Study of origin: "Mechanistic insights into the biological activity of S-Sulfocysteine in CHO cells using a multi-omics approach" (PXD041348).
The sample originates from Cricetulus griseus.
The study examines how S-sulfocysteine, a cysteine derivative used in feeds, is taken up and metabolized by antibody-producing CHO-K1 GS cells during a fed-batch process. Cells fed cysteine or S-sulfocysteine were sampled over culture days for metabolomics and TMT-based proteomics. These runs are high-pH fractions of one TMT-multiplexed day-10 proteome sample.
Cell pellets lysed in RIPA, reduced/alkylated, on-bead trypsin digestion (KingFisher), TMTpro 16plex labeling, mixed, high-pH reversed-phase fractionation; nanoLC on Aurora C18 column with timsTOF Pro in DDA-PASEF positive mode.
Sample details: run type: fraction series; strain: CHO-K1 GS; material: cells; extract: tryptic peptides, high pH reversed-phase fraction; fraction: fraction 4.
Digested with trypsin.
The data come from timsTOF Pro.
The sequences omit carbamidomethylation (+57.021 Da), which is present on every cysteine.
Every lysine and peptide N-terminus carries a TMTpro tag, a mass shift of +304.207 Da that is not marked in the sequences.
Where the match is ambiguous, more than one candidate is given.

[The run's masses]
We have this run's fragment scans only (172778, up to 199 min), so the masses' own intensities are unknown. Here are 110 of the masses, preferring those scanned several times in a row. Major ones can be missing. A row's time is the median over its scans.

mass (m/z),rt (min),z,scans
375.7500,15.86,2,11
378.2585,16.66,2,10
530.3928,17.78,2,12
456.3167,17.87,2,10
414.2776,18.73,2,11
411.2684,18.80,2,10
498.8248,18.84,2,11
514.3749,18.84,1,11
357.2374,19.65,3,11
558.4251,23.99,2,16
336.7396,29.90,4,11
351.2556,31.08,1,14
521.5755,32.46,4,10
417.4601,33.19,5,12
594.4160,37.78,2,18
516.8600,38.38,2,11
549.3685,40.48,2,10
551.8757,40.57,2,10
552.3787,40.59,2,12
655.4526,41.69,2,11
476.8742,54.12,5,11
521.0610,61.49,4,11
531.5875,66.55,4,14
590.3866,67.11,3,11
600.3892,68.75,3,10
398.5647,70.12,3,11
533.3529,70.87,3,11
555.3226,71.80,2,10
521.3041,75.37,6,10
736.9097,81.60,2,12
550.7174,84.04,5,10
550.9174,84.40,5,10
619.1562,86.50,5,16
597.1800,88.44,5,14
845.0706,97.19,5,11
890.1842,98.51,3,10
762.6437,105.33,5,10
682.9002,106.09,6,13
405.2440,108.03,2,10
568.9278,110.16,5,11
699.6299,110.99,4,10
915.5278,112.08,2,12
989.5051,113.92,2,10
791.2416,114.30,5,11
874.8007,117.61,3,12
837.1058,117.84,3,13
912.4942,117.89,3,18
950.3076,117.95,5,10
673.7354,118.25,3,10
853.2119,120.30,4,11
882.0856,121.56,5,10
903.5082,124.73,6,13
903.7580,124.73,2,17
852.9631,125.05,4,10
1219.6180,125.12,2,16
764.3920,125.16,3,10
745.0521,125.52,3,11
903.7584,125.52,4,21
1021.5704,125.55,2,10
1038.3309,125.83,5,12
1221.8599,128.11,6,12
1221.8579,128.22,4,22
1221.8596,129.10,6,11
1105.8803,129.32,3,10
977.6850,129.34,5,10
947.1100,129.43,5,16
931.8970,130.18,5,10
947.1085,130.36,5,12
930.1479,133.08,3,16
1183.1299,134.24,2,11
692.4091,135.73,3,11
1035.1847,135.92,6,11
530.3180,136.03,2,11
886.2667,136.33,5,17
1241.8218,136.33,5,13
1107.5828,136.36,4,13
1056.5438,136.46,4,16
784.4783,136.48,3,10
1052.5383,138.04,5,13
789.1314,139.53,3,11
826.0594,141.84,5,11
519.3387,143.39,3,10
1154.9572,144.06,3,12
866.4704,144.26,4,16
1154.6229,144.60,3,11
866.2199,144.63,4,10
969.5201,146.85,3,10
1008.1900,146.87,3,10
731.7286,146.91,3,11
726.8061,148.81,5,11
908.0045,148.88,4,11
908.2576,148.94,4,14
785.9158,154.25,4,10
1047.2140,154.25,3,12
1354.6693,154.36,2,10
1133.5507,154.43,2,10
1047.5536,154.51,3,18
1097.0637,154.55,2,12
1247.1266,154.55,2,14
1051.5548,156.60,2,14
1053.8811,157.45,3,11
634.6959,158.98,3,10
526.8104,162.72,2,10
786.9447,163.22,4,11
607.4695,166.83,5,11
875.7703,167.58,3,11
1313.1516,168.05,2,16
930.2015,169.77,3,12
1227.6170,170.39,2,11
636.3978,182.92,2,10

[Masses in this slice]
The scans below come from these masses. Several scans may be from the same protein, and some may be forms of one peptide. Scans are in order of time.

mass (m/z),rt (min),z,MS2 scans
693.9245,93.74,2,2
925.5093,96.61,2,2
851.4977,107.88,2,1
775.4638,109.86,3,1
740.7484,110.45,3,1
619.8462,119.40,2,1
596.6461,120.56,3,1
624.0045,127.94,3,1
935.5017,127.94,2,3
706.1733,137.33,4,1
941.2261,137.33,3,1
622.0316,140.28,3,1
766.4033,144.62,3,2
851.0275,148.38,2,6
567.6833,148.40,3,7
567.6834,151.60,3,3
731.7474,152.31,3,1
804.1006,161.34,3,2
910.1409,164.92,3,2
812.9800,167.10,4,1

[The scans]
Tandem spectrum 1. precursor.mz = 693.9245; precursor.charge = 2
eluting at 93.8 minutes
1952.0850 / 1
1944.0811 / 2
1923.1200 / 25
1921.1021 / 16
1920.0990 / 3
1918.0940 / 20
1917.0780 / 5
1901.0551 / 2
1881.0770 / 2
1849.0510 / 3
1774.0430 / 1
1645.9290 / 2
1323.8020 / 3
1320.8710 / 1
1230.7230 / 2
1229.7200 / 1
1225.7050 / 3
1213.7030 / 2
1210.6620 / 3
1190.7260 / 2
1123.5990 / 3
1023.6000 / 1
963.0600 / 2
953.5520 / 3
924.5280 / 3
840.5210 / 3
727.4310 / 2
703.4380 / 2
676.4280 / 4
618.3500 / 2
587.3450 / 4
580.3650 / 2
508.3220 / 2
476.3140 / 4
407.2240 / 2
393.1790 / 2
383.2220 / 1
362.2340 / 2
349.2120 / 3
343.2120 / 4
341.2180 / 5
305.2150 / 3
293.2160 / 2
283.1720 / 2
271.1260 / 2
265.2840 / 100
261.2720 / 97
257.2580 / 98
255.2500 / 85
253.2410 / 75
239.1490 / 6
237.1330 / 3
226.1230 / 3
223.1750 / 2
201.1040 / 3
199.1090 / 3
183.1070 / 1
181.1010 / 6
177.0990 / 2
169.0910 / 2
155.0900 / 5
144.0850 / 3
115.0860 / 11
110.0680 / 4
Assignment: unassigned

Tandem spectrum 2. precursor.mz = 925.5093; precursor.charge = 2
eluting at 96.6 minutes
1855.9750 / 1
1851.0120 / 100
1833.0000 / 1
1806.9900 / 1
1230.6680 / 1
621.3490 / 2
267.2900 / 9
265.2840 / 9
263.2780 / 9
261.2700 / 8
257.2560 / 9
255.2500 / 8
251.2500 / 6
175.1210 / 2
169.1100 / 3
Assignment: GSTAPVGGGSFPAITAR - 60%; else none of these - 40%
From: Protein disulfide-isomerase A6 (Pdia6, A0A8C2MCQ6), if the peptide is right
Annotation: y1 175.12, b4 621.35

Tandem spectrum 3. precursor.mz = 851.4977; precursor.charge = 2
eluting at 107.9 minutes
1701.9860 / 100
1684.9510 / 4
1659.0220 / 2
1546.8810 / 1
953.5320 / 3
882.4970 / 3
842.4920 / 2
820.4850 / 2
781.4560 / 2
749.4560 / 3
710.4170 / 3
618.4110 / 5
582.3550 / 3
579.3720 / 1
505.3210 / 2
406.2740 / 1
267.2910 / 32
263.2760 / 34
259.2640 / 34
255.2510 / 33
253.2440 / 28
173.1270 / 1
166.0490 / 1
Assignment: TVLMATAQMK - 90%
From: Dedicator of cytokinesis protein 11 isoform X2 (Dock11, A0A9J7GLG5)
Annotation: y2 582.36, y3 710.42, y4 781.46, y5 882.50, y6 953.53, b2 505.32, b3 618.41, b4 749.46, b5 820.49, precursor-18^2 842.49, precursor 1701.99

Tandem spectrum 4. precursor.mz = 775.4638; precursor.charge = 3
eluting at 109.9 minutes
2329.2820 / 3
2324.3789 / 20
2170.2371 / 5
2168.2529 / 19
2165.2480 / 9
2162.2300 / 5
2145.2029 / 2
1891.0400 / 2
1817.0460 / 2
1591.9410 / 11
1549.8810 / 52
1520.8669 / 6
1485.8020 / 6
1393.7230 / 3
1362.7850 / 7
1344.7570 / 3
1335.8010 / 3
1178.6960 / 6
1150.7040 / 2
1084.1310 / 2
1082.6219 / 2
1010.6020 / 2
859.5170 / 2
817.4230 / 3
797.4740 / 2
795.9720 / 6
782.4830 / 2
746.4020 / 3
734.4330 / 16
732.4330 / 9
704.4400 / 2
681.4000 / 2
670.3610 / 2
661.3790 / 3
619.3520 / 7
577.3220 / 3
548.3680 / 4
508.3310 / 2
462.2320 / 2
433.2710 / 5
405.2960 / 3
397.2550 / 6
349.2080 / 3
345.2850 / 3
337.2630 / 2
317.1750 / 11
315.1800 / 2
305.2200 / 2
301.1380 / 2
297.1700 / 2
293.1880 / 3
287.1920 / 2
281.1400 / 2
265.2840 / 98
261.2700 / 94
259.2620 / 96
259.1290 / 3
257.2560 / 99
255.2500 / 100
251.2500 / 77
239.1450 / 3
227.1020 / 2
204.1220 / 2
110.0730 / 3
Assignment: QWLPEVTKPEGK - 65%; else none of these - 35%
From: Histone-binding protein RBBP7-like protein (H671_xg20098, A0A061I0X8), if the peptide is right
Annotation: y4 734.43, b1 433.27, b2 619.35, b3 732.43, b8^2 795.97, b10 1817.05, a3 704.44, precursor 2324.38

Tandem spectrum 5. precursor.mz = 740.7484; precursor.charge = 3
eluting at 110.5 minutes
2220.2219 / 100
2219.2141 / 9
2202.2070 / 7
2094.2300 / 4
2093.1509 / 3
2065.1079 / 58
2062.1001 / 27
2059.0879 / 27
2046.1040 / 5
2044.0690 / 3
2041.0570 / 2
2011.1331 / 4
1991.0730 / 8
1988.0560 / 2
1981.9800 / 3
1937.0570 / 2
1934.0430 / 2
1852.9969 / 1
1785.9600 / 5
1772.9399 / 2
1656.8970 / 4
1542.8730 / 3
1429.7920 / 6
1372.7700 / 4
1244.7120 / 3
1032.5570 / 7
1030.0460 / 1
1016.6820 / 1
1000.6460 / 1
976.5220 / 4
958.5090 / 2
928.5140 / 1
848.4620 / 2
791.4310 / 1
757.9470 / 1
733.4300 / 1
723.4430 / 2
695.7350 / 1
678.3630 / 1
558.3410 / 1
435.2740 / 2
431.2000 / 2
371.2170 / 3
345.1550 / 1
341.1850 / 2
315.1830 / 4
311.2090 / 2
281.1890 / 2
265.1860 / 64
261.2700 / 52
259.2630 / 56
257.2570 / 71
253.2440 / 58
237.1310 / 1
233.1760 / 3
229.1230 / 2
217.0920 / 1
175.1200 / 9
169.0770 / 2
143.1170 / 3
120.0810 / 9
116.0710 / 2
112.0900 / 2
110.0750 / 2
Assignment: KGSFSEQGINEFLR - 90%
From: Protein disulfide-isomerase A6 (Pdia6, A0A8C2MCQ6)
Annotation: y1 175.12, y3 435.27, y5 678.36, y6 791.43, y7 848.46, y8 976.52, b5^2 558.34, b6 1244.71, b7 1372.77, b8 1429.79, b9 1542.87, b10 1656.90, b11 1785.96, b13 2046.10, y8-18 958.51, precursor 2220.22, immonium F 120.08

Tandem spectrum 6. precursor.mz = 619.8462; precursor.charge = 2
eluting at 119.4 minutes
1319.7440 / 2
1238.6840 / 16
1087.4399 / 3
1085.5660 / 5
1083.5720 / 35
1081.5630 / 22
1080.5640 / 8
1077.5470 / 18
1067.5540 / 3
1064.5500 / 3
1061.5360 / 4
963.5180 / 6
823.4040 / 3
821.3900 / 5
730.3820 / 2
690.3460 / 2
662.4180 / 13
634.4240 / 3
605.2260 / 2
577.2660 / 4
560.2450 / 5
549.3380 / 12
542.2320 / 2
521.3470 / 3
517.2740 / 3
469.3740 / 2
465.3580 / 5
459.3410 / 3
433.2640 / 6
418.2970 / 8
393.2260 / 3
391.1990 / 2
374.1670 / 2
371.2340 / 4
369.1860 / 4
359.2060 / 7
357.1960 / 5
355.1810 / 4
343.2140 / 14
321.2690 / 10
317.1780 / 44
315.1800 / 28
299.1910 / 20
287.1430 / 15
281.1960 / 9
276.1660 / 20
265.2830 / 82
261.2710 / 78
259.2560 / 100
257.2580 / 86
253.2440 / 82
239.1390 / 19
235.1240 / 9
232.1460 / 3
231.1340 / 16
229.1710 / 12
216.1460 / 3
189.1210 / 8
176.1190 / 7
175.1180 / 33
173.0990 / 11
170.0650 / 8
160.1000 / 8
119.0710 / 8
Assignment: LMIWDTR - 85%; else none of these - 15%
From: Histone-binding protein RBBP7-like protein (H671_xg20098, A0A061I0X8)
Annotation: y1 175.12, y2 276.17, y3 391.20, y4 577.27, y5 690.35, y6 821.39, b1 418.30, b2 549.34, b3 662.42, b5 963.52, b6 1064.55, y3-17 374.17, y4-17 560.25, a2 521.35, a3 634.42, precursor 1238.68, y1+i 176.12

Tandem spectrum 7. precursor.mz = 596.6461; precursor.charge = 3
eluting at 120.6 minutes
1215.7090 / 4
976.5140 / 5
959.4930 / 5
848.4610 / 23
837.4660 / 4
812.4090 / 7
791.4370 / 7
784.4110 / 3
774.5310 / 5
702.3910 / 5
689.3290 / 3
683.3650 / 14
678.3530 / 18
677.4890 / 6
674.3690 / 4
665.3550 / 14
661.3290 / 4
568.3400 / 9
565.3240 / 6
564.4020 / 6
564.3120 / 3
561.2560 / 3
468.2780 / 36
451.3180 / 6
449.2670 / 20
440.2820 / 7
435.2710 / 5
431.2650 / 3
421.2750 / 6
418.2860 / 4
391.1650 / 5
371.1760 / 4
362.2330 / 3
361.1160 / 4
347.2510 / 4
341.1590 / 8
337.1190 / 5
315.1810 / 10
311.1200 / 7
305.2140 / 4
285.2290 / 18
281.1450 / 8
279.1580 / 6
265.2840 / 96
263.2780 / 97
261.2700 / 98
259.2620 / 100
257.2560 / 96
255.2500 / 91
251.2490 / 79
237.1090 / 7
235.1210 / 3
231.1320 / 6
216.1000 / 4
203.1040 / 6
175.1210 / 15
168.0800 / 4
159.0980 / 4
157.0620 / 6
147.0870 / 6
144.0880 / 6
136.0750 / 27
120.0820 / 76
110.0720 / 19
Compared with scan 5, the neutral mass is about 432.31 Da lighter. The peaks in common include that scan's y1, y3, y5, y6, y7 and y8. Shifted by that mass: scan 5's b6 to 812.41 (b5 here).
Assignment: GSFSEQGINEFLR - 99%
From: Protein disulfide-isomerase A6 (Pdia6, A0A8C2MCQ6)
Annotation: y1 175.12, y3 435.27, y4 564.31, y5 678.35, y6 791.44, y7 848.46, y8 976.51, b1 362.23, b2 449.27, b4 683.37, b5 812.41, y5-17 661.33, y8-17 959.49, b4-18 665.36, a2 421.28, a3 568.34, a5 784.41, immonium F 120.08, cleaved tag 305.21

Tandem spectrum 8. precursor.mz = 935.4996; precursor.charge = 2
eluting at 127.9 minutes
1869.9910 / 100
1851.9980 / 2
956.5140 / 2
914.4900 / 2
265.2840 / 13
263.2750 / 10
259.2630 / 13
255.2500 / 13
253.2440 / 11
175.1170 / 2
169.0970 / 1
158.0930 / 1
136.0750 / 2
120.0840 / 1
Assignment: GIGGFGYPAMAAINAR - 60%; else none of these - 40%
From: Protein disulfide-isomerase A6 (Pdia6, A0A8C2MCQ6), if the peptide is right
Annotation: y1 175.12, y9 914.49, b7 956.51, y1-17 158.09, precursor 1869.99, immonium Y 136.08

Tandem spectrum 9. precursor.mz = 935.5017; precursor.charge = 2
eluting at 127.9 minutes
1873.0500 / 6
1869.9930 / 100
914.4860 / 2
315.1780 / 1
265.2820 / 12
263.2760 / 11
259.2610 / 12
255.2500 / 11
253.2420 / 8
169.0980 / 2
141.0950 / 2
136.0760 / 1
Assignment: GIGGFGYPAMAAINAR - 60%; else none of these - 40%
From: Protein disulfide-isomerase A6 (Pdia6, A0A8C2MCQ6), if the peptide is right
Annotation: y9 914.49, precursor 1869.99, immonium Y 136.08

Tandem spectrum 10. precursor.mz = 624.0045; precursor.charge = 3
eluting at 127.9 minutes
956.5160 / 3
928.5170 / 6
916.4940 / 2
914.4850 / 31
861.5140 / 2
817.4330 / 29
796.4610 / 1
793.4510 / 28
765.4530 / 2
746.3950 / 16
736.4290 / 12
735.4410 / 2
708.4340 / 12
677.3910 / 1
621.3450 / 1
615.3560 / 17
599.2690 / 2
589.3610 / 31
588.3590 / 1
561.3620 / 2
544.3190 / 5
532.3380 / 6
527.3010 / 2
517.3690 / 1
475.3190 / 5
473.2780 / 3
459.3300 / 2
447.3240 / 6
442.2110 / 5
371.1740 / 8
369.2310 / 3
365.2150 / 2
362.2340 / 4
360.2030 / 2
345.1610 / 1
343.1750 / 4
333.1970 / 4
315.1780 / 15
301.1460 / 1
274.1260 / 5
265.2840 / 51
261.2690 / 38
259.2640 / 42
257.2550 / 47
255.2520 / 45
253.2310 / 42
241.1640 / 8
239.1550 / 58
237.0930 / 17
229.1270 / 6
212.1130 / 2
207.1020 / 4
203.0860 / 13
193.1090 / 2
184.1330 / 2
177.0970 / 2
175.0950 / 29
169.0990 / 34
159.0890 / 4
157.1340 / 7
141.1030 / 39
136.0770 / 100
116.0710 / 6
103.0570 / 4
Assignment: GIGGFGYPAMAAINAR - 99%
From: Protein disulfide-isomerase A6 (Pdia6, A0A8C2MCQ6)
Annotation: y4 473.28, y5 544.32, y6 615.36, y7 746.40, y8 817.43, y9 914.49, b1 362.23, b2 475.32, b3 532.34, b4 589.36, b5 736.43, b6 793.45, b7 956.52, y2-17 229.13, y3-17 343.18, a2 447.32, a5 708.43, a6 765.45, a7 928.52, int(AMAA) 345.16, int(PAMA) 371.17, int(PAMAA) 442.21, immonium Y 136.08

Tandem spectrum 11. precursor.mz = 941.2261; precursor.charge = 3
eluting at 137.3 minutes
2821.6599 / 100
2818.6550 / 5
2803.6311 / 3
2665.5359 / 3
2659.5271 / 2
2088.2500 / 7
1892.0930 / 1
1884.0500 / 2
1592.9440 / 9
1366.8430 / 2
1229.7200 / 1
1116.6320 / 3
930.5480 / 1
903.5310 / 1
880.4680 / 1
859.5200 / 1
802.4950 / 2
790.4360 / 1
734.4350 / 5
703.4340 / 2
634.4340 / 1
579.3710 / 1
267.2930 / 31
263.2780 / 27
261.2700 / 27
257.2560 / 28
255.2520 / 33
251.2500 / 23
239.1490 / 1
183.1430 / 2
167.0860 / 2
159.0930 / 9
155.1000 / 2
Assignment: PSLTVQWLPEVTKPEGK - 90%
From: Histone-binding protein RBBP7-like protein (H671_xg20098, A0A061I0X8)
Annotation: y4 734.44, y7 1366.84, y9 1592.94, y11 1892.09, b4 703.43, b5 802.50, b6 930.55, b7 1116.63, b8 1229.72, b13 2088.25, precursor 2821.66, immonium W 159.09

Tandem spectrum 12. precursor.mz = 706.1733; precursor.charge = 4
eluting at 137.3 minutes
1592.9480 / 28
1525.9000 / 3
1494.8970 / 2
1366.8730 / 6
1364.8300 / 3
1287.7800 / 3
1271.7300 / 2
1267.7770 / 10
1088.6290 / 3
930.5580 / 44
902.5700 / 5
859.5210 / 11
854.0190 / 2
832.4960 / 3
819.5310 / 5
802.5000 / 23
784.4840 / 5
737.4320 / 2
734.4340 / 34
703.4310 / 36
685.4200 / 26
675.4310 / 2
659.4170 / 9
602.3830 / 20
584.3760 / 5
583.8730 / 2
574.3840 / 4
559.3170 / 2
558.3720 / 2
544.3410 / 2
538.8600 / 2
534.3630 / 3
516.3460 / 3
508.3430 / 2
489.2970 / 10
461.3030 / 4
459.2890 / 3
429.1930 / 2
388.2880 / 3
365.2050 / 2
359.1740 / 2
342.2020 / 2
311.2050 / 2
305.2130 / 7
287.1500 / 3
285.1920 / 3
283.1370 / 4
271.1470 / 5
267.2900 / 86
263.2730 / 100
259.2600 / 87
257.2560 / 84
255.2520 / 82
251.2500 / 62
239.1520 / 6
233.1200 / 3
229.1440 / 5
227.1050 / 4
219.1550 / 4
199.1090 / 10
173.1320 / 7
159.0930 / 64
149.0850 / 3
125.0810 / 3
The same neutral mass as scan 11, in a different charge state and at about the same time. The peaks in common include scan 11's b4, b5, b6, y4 and y9.
Assignment: PSLTVQWLPEVTKPEGK - 99%
From: Histone-binding protein RBBP7-like protein (H671_xg20098, A0A061I0X8)
Annotation: y2 508.34, y4 734.43, y5^2 583.87, y6 1267.78, y9 1592.95, b2 489.30, b3 602.38, b4 703.43, b5 802.50, b6 930.56, b3-18 584.38, b4-18 685.42, b5-18 784.48, a2 461.30, a3 574.38, a4 675.43, int(PEVTK) 859.52, immonium W 159.09, cleaved tag 305.21

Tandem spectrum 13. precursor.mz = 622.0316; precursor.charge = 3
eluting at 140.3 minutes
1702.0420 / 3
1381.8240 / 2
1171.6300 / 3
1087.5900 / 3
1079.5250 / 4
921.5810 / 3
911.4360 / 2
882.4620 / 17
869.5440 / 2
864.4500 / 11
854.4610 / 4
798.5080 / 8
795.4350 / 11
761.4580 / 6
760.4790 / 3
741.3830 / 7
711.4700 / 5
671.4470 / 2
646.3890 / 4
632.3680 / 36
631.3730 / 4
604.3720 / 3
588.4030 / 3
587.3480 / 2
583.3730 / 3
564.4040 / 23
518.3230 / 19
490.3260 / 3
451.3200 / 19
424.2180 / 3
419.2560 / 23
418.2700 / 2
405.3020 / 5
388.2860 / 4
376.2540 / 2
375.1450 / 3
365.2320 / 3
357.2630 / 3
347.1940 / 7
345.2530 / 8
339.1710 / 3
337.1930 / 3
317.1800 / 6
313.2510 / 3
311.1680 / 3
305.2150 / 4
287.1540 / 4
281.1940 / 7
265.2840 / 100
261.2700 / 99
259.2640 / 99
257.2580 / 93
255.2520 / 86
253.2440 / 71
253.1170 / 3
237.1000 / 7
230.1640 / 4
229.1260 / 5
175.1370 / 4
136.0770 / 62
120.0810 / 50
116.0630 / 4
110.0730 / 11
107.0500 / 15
Assignment: NVNYSLASFLK - 99%
From: Dedicator of cytokinesis protein 11 isoform X2 (Dock11, A0A9J7GLG5)
Annotation: y1 451.32, y2 564.40, y3 711.47, y4 798.51, y5 869.54, b1 419.26, b2 518.32, b3 632.37, b4 795.44, b5 882.46, b5-18 864.45, a2 490.33, a3 604.37, immonium F 120.08, immonium Y 136.08, cleaved tag 305.22

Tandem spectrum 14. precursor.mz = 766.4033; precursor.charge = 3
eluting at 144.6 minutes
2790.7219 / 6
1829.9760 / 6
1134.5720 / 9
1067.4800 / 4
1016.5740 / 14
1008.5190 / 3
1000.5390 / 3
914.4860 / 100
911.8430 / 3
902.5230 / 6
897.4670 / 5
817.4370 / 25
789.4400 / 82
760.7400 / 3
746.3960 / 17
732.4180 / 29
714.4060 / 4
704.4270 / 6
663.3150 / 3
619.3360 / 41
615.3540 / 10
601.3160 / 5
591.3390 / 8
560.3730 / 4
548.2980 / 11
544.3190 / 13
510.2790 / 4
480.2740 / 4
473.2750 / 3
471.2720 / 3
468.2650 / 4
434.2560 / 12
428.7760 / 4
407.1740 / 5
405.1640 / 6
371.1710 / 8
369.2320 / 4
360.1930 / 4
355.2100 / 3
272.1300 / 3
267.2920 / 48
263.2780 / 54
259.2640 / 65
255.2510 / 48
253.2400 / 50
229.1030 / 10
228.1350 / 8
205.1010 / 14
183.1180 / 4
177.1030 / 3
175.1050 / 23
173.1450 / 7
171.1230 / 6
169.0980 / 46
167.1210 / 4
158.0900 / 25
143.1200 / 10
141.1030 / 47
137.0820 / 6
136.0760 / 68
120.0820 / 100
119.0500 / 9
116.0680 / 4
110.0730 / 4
Against scan 10, the neutral mass is about 427.20 Da heavier. The peaks in common include that scan's y5, y6, y7, y8 and y9. Shifted by that mass: scan 10's b1 to 789.44 (b5 here), b2 to 902.52 (b6 here), b4 to 1016.57 (b8 here).
Assignment: ENALGIGGFGYPAMAAINAR - 99%
From: Protein disulfide-isomerase A6 (Pdia6, A0A8C2MCQ6)
Annotation: y5 544.32, y6 615.35, y7 746.40, y8 817.44, y9 914.49, y11 1134.57, b1 434.26, b2 548.30, b3 619.34, b4 732.42, b5 789.44, b6 902.52, b8 1016.57, y1-17 158.09, y9-17 897.47, b4-18 714.41, a3 591.34, a4 704.43, int(PA-28) 141.10, int(PA) 169.10, int(IN) 228.14, int(PAMA) 371.17, immonium F 120.08, immonium Y 136.08

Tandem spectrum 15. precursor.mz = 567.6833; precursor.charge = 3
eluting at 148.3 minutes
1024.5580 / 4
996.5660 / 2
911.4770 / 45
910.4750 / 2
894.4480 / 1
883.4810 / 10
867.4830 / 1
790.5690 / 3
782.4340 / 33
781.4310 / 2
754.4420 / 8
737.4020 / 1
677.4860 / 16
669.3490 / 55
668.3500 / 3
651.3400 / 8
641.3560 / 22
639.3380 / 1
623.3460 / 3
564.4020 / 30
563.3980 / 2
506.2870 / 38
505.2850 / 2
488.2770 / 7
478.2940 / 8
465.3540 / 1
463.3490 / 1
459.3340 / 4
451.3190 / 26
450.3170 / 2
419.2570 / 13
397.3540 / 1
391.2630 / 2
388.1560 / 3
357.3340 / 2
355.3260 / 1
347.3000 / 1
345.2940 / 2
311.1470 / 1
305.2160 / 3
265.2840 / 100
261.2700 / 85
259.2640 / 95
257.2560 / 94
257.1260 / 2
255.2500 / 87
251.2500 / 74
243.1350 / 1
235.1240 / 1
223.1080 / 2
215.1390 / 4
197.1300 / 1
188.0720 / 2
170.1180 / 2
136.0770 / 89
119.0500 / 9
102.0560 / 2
Assignment: NSYLEILLK - 99%
From: Protein disulfide-isomerase A6 (Pdia6, A0A8C2MCQ6)
Annotation: y1 451.32, y2 564.40, y3 677.49, y4 790.57, b1 419.26, b2 506.29, b3 669.35, b4 782.43, b5 911.48, b6 1024.56, b2-18 488.28, b3-18 651.34, b5-17 894.45, a1 391.26, a2 478.29, a3 641.36, a4 754.44, a5 883.48, a6 996.57, immonium E 102.06, immonium Y 136.08, cleaved tag 305.22

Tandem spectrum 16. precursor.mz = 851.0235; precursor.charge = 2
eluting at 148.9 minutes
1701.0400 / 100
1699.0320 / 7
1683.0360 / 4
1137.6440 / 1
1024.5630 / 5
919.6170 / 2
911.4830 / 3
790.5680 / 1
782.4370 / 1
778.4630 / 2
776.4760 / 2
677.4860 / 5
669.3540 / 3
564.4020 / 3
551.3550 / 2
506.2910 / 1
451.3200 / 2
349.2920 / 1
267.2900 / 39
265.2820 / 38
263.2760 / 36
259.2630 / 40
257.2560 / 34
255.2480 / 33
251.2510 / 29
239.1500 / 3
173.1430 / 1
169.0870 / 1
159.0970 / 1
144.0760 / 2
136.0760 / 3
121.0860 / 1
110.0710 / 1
Same neutral mass as scan 15, at another charge. Recurring here: scan 15's b3, b4, b5, b6, y1, y2, y3 and y4.
Assignment: NSYLEILLK - 90%
From: Protein disulfide-isomerase A6 (Pdia6, A0A8C2MCQ6)
Annotation: y1 451.32, y2 564.40, y3 677.49, y4 790.57, y5 919.62, b2 506.29, b3 669.35, b4 782.44, b5 911.48, b6 1024.56, b7 1137.64, precursor 1701.04, immonium Y 136.08

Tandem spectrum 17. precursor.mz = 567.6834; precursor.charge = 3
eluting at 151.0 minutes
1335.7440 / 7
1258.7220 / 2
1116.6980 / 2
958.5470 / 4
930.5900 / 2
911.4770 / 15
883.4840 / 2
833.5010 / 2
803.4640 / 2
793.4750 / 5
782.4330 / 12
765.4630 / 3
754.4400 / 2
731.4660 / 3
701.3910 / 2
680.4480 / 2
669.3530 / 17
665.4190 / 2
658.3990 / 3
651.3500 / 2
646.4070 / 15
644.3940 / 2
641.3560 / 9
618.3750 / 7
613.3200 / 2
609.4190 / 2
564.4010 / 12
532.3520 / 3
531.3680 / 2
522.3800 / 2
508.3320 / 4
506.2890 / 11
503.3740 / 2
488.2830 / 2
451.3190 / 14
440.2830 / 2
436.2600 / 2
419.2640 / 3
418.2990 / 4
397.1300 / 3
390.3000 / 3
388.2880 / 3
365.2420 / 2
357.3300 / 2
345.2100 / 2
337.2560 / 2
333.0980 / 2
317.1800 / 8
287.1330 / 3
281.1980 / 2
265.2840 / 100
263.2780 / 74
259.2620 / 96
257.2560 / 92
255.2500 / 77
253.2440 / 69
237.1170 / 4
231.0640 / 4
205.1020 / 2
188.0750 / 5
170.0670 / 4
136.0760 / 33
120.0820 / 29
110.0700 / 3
Same precursor as scan 15, but 3 min later. Shared peaks include that scan's b1, b2, b3, b4, b5, y1 and y2.
Assignment: NSYLEILLK - 99%
From: Protein disulfide-isomerase A6 (Pdia6, A0A8C2MCQ6)
Annotation: y1 451.32, y2 564.40, b1 419.26, b2 506.29, b3 669.35, b4 782.43, b5 911.48, y6-17^2 508.33, b2-18 488.28, b3-18 651.35, a3 641.36, a4 754.44, a5 883.48, immonium Y 136.08

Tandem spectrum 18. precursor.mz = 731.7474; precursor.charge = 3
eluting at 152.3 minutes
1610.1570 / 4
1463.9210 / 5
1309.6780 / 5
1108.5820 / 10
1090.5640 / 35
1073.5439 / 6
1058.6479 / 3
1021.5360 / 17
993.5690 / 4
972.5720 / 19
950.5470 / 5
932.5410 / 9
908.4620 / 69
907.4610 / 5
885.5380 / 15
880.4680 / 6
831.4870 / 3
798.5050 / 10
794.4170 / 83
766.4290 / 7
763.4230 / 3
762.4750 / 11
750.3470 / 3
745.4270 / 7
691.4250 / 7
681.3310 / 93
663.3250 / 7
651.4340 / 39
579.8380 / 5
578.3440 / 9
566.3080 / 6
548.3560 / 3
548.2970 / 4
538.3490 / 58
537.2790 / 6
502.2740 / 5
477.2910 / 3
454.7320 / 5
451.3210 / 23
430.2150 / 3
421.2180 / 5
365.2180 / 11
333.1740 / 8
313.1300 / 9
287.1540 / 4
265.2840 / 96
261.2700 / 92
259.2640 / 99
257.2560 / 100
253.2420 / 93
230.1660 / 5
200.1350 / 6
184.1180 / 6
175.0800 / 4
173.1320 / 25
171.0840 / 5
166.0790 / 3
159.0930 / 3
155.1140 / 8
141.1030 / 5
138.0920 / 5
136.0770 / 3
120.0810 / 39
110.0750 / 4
Assignment: SSSDLNLSISSFLSK - 99%
From: non-specific serine/threonine protein kinase (Slk, A0A8C2M6Q7)
Annotation: y1 451.32, y2 538.35, y3 651.43, y4 798.51, y5 885.54, y6 972.57, b3 566.31, b4 681.33, b5 794.42, b6 908.46, b7 1021.54, b8 1108.58, y8-17^2 578.34, b3-18 548.30, b4-18 663.33, b8-18 1090.56, a5 766.43, a6 880.47, immonium F 120.08

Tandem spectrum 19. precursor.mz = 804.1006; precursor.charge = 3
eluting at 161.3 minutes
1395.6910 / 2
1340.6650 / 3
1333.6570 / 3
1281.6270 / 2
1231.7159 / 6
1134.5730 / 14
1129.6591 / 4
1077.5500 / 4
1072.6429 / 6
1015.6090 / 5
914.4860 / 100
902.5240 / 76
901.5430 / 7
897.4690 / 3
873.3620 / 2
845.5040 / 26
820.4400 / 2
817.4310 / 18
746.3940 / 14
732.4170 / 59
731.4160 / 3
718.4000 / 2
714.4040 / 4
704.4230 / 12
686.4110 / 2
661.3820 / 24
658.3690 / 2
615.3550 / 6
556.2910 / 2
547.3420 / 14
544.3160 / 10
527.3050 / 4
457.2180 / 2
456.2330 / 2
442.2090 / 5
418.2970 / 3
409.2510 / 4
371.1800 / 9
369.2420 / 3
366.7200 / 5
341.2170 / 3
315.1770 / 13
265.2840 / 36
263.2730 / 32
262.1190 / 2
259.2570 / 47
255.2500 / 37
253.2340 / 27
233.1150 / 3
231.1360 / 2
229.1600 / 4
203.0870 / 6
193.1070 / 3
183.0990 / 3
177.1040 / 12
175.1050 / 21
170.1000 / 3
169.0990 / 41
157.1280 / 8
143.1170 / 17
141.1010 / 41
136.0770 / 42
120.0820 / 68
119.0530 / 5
Against scan 14, the neutral mass is about 113.09 Da heavier. The peaks in common include that scan's y5, y6, y7, y8, y9 and y11. Shifted by that mass: that scan's b1 to 547.34 (b2 here), b2 to 661.38 (b3 here), b3 to 732.42 (b4 here), b4 to 845.50 (b5 here), b5 to 902.52 (b6 here).
Assignment: LENALGIGGFGYPAMAAINAR - 99%
From: Protein disulfide-isomerase A6 (Pdia6, A0A8C2MCQ6)
Annotation: y5 544.32, y6 615.36, y7 746.39, y8 817.43, y9 914.49, y10 1077.55, y11 1134.57, y12 1281.63, y14 1395.69, b1 418.30, b2 547.34, b3 661.38, b4 732.42, b5 845.50, b6 902.52, b7 1015.61, b8 1072.64, b9 1129.66, y9-17 897.47, b4-18 714.40, a4 704.42, int(GGF) 262.12, int(LGIG) 341.22, int(PAMAA) 442.21, immonium F 120.08, immonium Y 136.08

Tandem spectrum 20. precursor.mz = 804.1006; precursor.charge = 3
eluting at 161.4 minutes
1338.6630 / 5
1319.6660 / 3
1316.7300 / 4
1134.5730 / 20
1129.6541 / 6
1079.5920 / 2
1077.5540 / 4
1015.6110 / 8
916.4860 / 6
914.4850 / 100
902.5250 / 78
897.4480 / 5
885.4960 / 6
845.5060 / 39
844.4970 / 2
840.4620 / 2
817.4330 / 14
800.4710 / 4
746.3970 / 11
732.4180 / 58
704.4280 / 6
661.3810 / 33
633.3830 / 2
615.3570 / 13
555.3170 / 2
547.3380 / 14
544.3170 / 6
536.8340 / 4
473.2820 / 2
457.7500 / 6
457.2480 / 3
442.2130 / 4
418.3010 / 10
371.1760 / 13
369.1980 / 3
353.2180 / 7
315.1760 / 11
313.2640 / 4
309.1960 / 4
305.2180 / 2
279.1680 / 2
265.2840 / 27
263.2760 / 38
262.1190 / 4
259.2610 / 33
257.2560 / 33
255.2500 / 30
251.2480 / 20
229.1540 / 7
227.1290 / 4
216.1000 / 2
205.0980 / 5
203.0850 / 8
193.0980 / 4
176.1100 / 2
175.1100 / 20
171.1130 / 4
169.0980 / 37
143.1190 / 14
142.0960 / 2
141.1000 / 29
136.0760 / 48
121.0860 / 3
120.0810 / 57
Same precursor as scan 19 and at about the same time. The peaks in common include that scan's b9, y5, y6, y7, y8, y9, y10 and y11.
Assignment: LENALGIGGFGYPAMAAINAR - 99%
From: Protein disulfide-isomerase A6 (Pdia6, A0A8C2MCQ6)
Annotation: y4 473.28, y5 544.32, y6 615.36, y7 746.40, y8 817.43, y9 914.49, y9^2 457.75, y10 1077.55, y11 1134.57, y13 1338.66, b1 418.30, b2 547.34, b3 661.38, b4 732.42, b5 845.51, b6 902.53, b7 1015.61, b9 1129.65, b6-17 885.50, b11-17 1316.73, a3 633.38, a4 704.43, int(LG-28) 143.12, int(PA) 169.10, int(LG) 171.11, int(AM) 203.09, int(GF) 205.10, int(GGF) 262.12, int(PAMA) 371.18, int(PAMAA) 442.21, immonium F 120.08, immonium Y 136.08, immonium F+i 121.09

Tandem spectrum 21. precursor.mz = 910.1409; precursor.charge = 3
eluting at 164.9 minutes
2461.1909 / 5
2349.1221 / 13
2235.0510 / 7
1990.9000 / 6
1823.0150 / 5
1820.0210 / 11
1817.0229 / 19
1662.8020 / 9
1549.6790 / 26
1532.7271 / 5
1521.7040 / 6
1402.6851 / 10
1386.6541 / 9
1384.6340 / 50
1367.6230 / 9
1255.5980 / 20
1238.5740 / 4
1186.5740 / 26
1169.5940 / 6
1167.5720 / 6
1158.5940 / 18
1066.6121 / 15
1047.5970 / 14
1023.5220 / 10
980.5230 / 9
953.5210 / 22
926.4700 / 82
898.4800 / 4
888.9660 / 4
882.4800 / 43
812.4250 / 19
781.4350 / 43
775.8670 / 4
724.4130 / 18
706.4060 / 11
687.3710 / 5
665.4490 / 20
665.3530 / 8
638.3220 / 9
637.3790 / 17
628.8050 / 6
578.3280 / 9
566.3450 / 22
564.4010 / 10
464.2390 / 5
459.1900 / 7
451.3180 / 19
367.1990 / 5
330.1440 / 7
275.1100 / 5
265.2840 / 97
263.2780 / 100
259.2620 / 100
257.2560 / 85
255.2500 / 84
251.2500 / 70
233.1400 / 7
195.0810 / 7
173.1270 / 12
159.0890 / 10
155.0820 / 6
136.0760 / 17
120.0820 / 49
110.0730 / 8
Assignment: CLSFNPYSEFILATGSADK - 99%
From: Histone-binding protein RBBP7-like protein (H671_xg20098, A0A061I0X8)
Annotation: y1 451.32, y2 566.35, y3 637.38, y4 724.41, y5 781.44, y6 882.48, y7 953.52, y8 1066.61, b2 578.33, b3 665.35, b4 812.43, b5 926.47, b6 1023.52, b7 1186.57, b11 1662.80, y4-18 706.41, b8-18 1255.60, b9-18 1384.63, a5 898.48, a7 1158.59, immonium F 120.08, immonium Y 136.08

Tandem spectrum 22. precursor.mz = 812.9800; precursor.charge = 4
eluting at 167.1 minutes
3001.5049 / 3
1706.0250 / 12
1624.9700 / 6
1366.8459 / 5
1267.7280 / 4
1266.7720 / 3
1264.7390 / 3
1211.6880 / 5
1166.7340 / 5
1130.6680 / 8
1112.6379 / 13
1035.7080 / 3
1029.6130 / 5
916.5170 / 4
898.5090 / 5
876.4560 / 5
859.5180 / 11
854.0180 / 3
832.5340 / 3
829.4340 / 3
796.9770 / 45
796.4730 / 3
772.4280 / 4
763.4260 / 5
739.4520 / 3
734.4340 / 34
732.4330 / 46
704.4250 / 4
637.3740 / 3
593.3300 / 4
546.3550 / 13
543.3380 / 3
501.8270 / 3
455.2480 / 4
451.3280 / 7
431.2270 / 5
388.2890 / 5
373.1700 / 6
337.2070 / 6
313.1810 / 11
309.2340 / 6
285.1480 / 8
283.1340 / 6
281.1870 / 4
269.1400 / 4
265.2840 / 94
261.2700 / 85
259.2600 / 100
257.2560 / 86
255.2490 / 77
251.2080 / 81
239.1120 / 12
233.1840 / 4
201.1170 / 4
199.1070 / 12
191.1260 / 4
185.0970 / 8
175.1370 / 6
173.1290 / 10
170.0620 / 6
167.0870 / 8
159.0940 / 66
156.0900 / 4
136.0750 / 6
Assignment: LQWPSLTVQWLPEVTKPEGK - 99%
From: Histone-binding protein RBBP7-like protein (H671_xg20098, A0A061I0X8)
Annotation: y3 637.37, y4 734.43, y5 1166.73, y7 1366.85, y9^2 796.98, y10 1706.03, b2 546.36, b3 732.43, b5 916.52, y8-18^2 739.45, b5-18 898.51, b7-18 1112.64, int(PEVTK) 859.52, immonium W 159.09

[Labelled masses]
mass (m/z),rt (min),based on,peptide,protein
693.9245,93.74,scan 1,unlabelled,-
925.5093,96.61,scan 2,GSTAPVGGGSFPAITAR (uncertain),"Pdia6, if the peptide is right"
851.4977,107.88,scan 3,TVLMATAQMK,Dock11
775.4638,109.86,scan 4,QWLPEVTKPEGK (uncertain),"Histone-binding protein RBBP7-like protein (A0A061I0X8), if the peptide is right"
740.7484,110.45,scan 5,KGSFSEQGINEFLR,Pdia6
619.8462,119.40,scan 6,LMIWDTR,Histone-binding protein RBBP7-like protein (A0A061I0X8)
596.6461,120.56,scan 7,GSFSEQGINEFLR,Pdia6
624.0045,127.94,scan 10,GIGGFGYPAMAAINAR,Pdia6
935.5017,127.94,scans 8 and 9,GIGGFGYPAMAAINAR (uncertain),"Pdia6, if the peptide is right"
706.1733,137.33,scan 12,PSLTVQWLPEVTKPEGK,Histone-binding protein RBBP7-like protein (A0A061I0X8)
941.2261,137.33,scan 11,PSLTVQWLPEVTKPEGK,Histone-binding protein RBBP7-like protein (A0A061I0X8)
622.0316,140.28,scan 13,NVNYSLASFLK,Dock11
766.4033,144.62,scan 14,ENALGIGGFGYPAMAAINAR,Pdia6
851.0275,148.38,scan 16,NSYLEILLK,Pdia6
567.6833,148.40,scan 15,NSYLEILLK,Pdia6
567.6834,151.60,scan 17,NSYLEILLK,Pdia6
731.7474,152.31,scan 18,SSSDLNLSISSFLSK,Slk
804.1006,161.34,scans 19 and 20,LENALGIGGFGYPAMAAINAR,Pdia6
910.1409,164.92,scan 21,CLSFNPYSEFILATGSADK,Histone-binding protein RBBP7-like protein (A0A061I0X8)
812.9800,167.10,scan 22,LQWPSLTVQWLPEVTKPEGK,Histone-binding protein RBBP7-like protein (A0A061I0X8)

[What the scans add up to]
- Scans 3 and 13: 2 peptides of Dedicator of cytokinesis protein 11 isoform X2 (Dock11, A0A9J7GLG5). These scans cover residues 1016-1026 and 1589-1598 of its 2080 residues.
- Scans 5, 7, 10, 14, 15, 16, 17, 19 and 20: 6 peptides of Protein disulfide-isomerase A6 (Pdia6, A0A8C2MCQ6). These scans cover residues 319-327, 350-370 and 378-391 of its 445 residues. Scans 2, 8 and 9 may belong here too.
- Scans 6, 11, 12, 21 and 22: 4 peptides of Histone-binding protein RBBP7-like protein (H671_xg20098, A0A061I0X8). These scans cover residues 71-90, 283-289 and 309-327 of its 457 residues. Scan 4 may belong here too.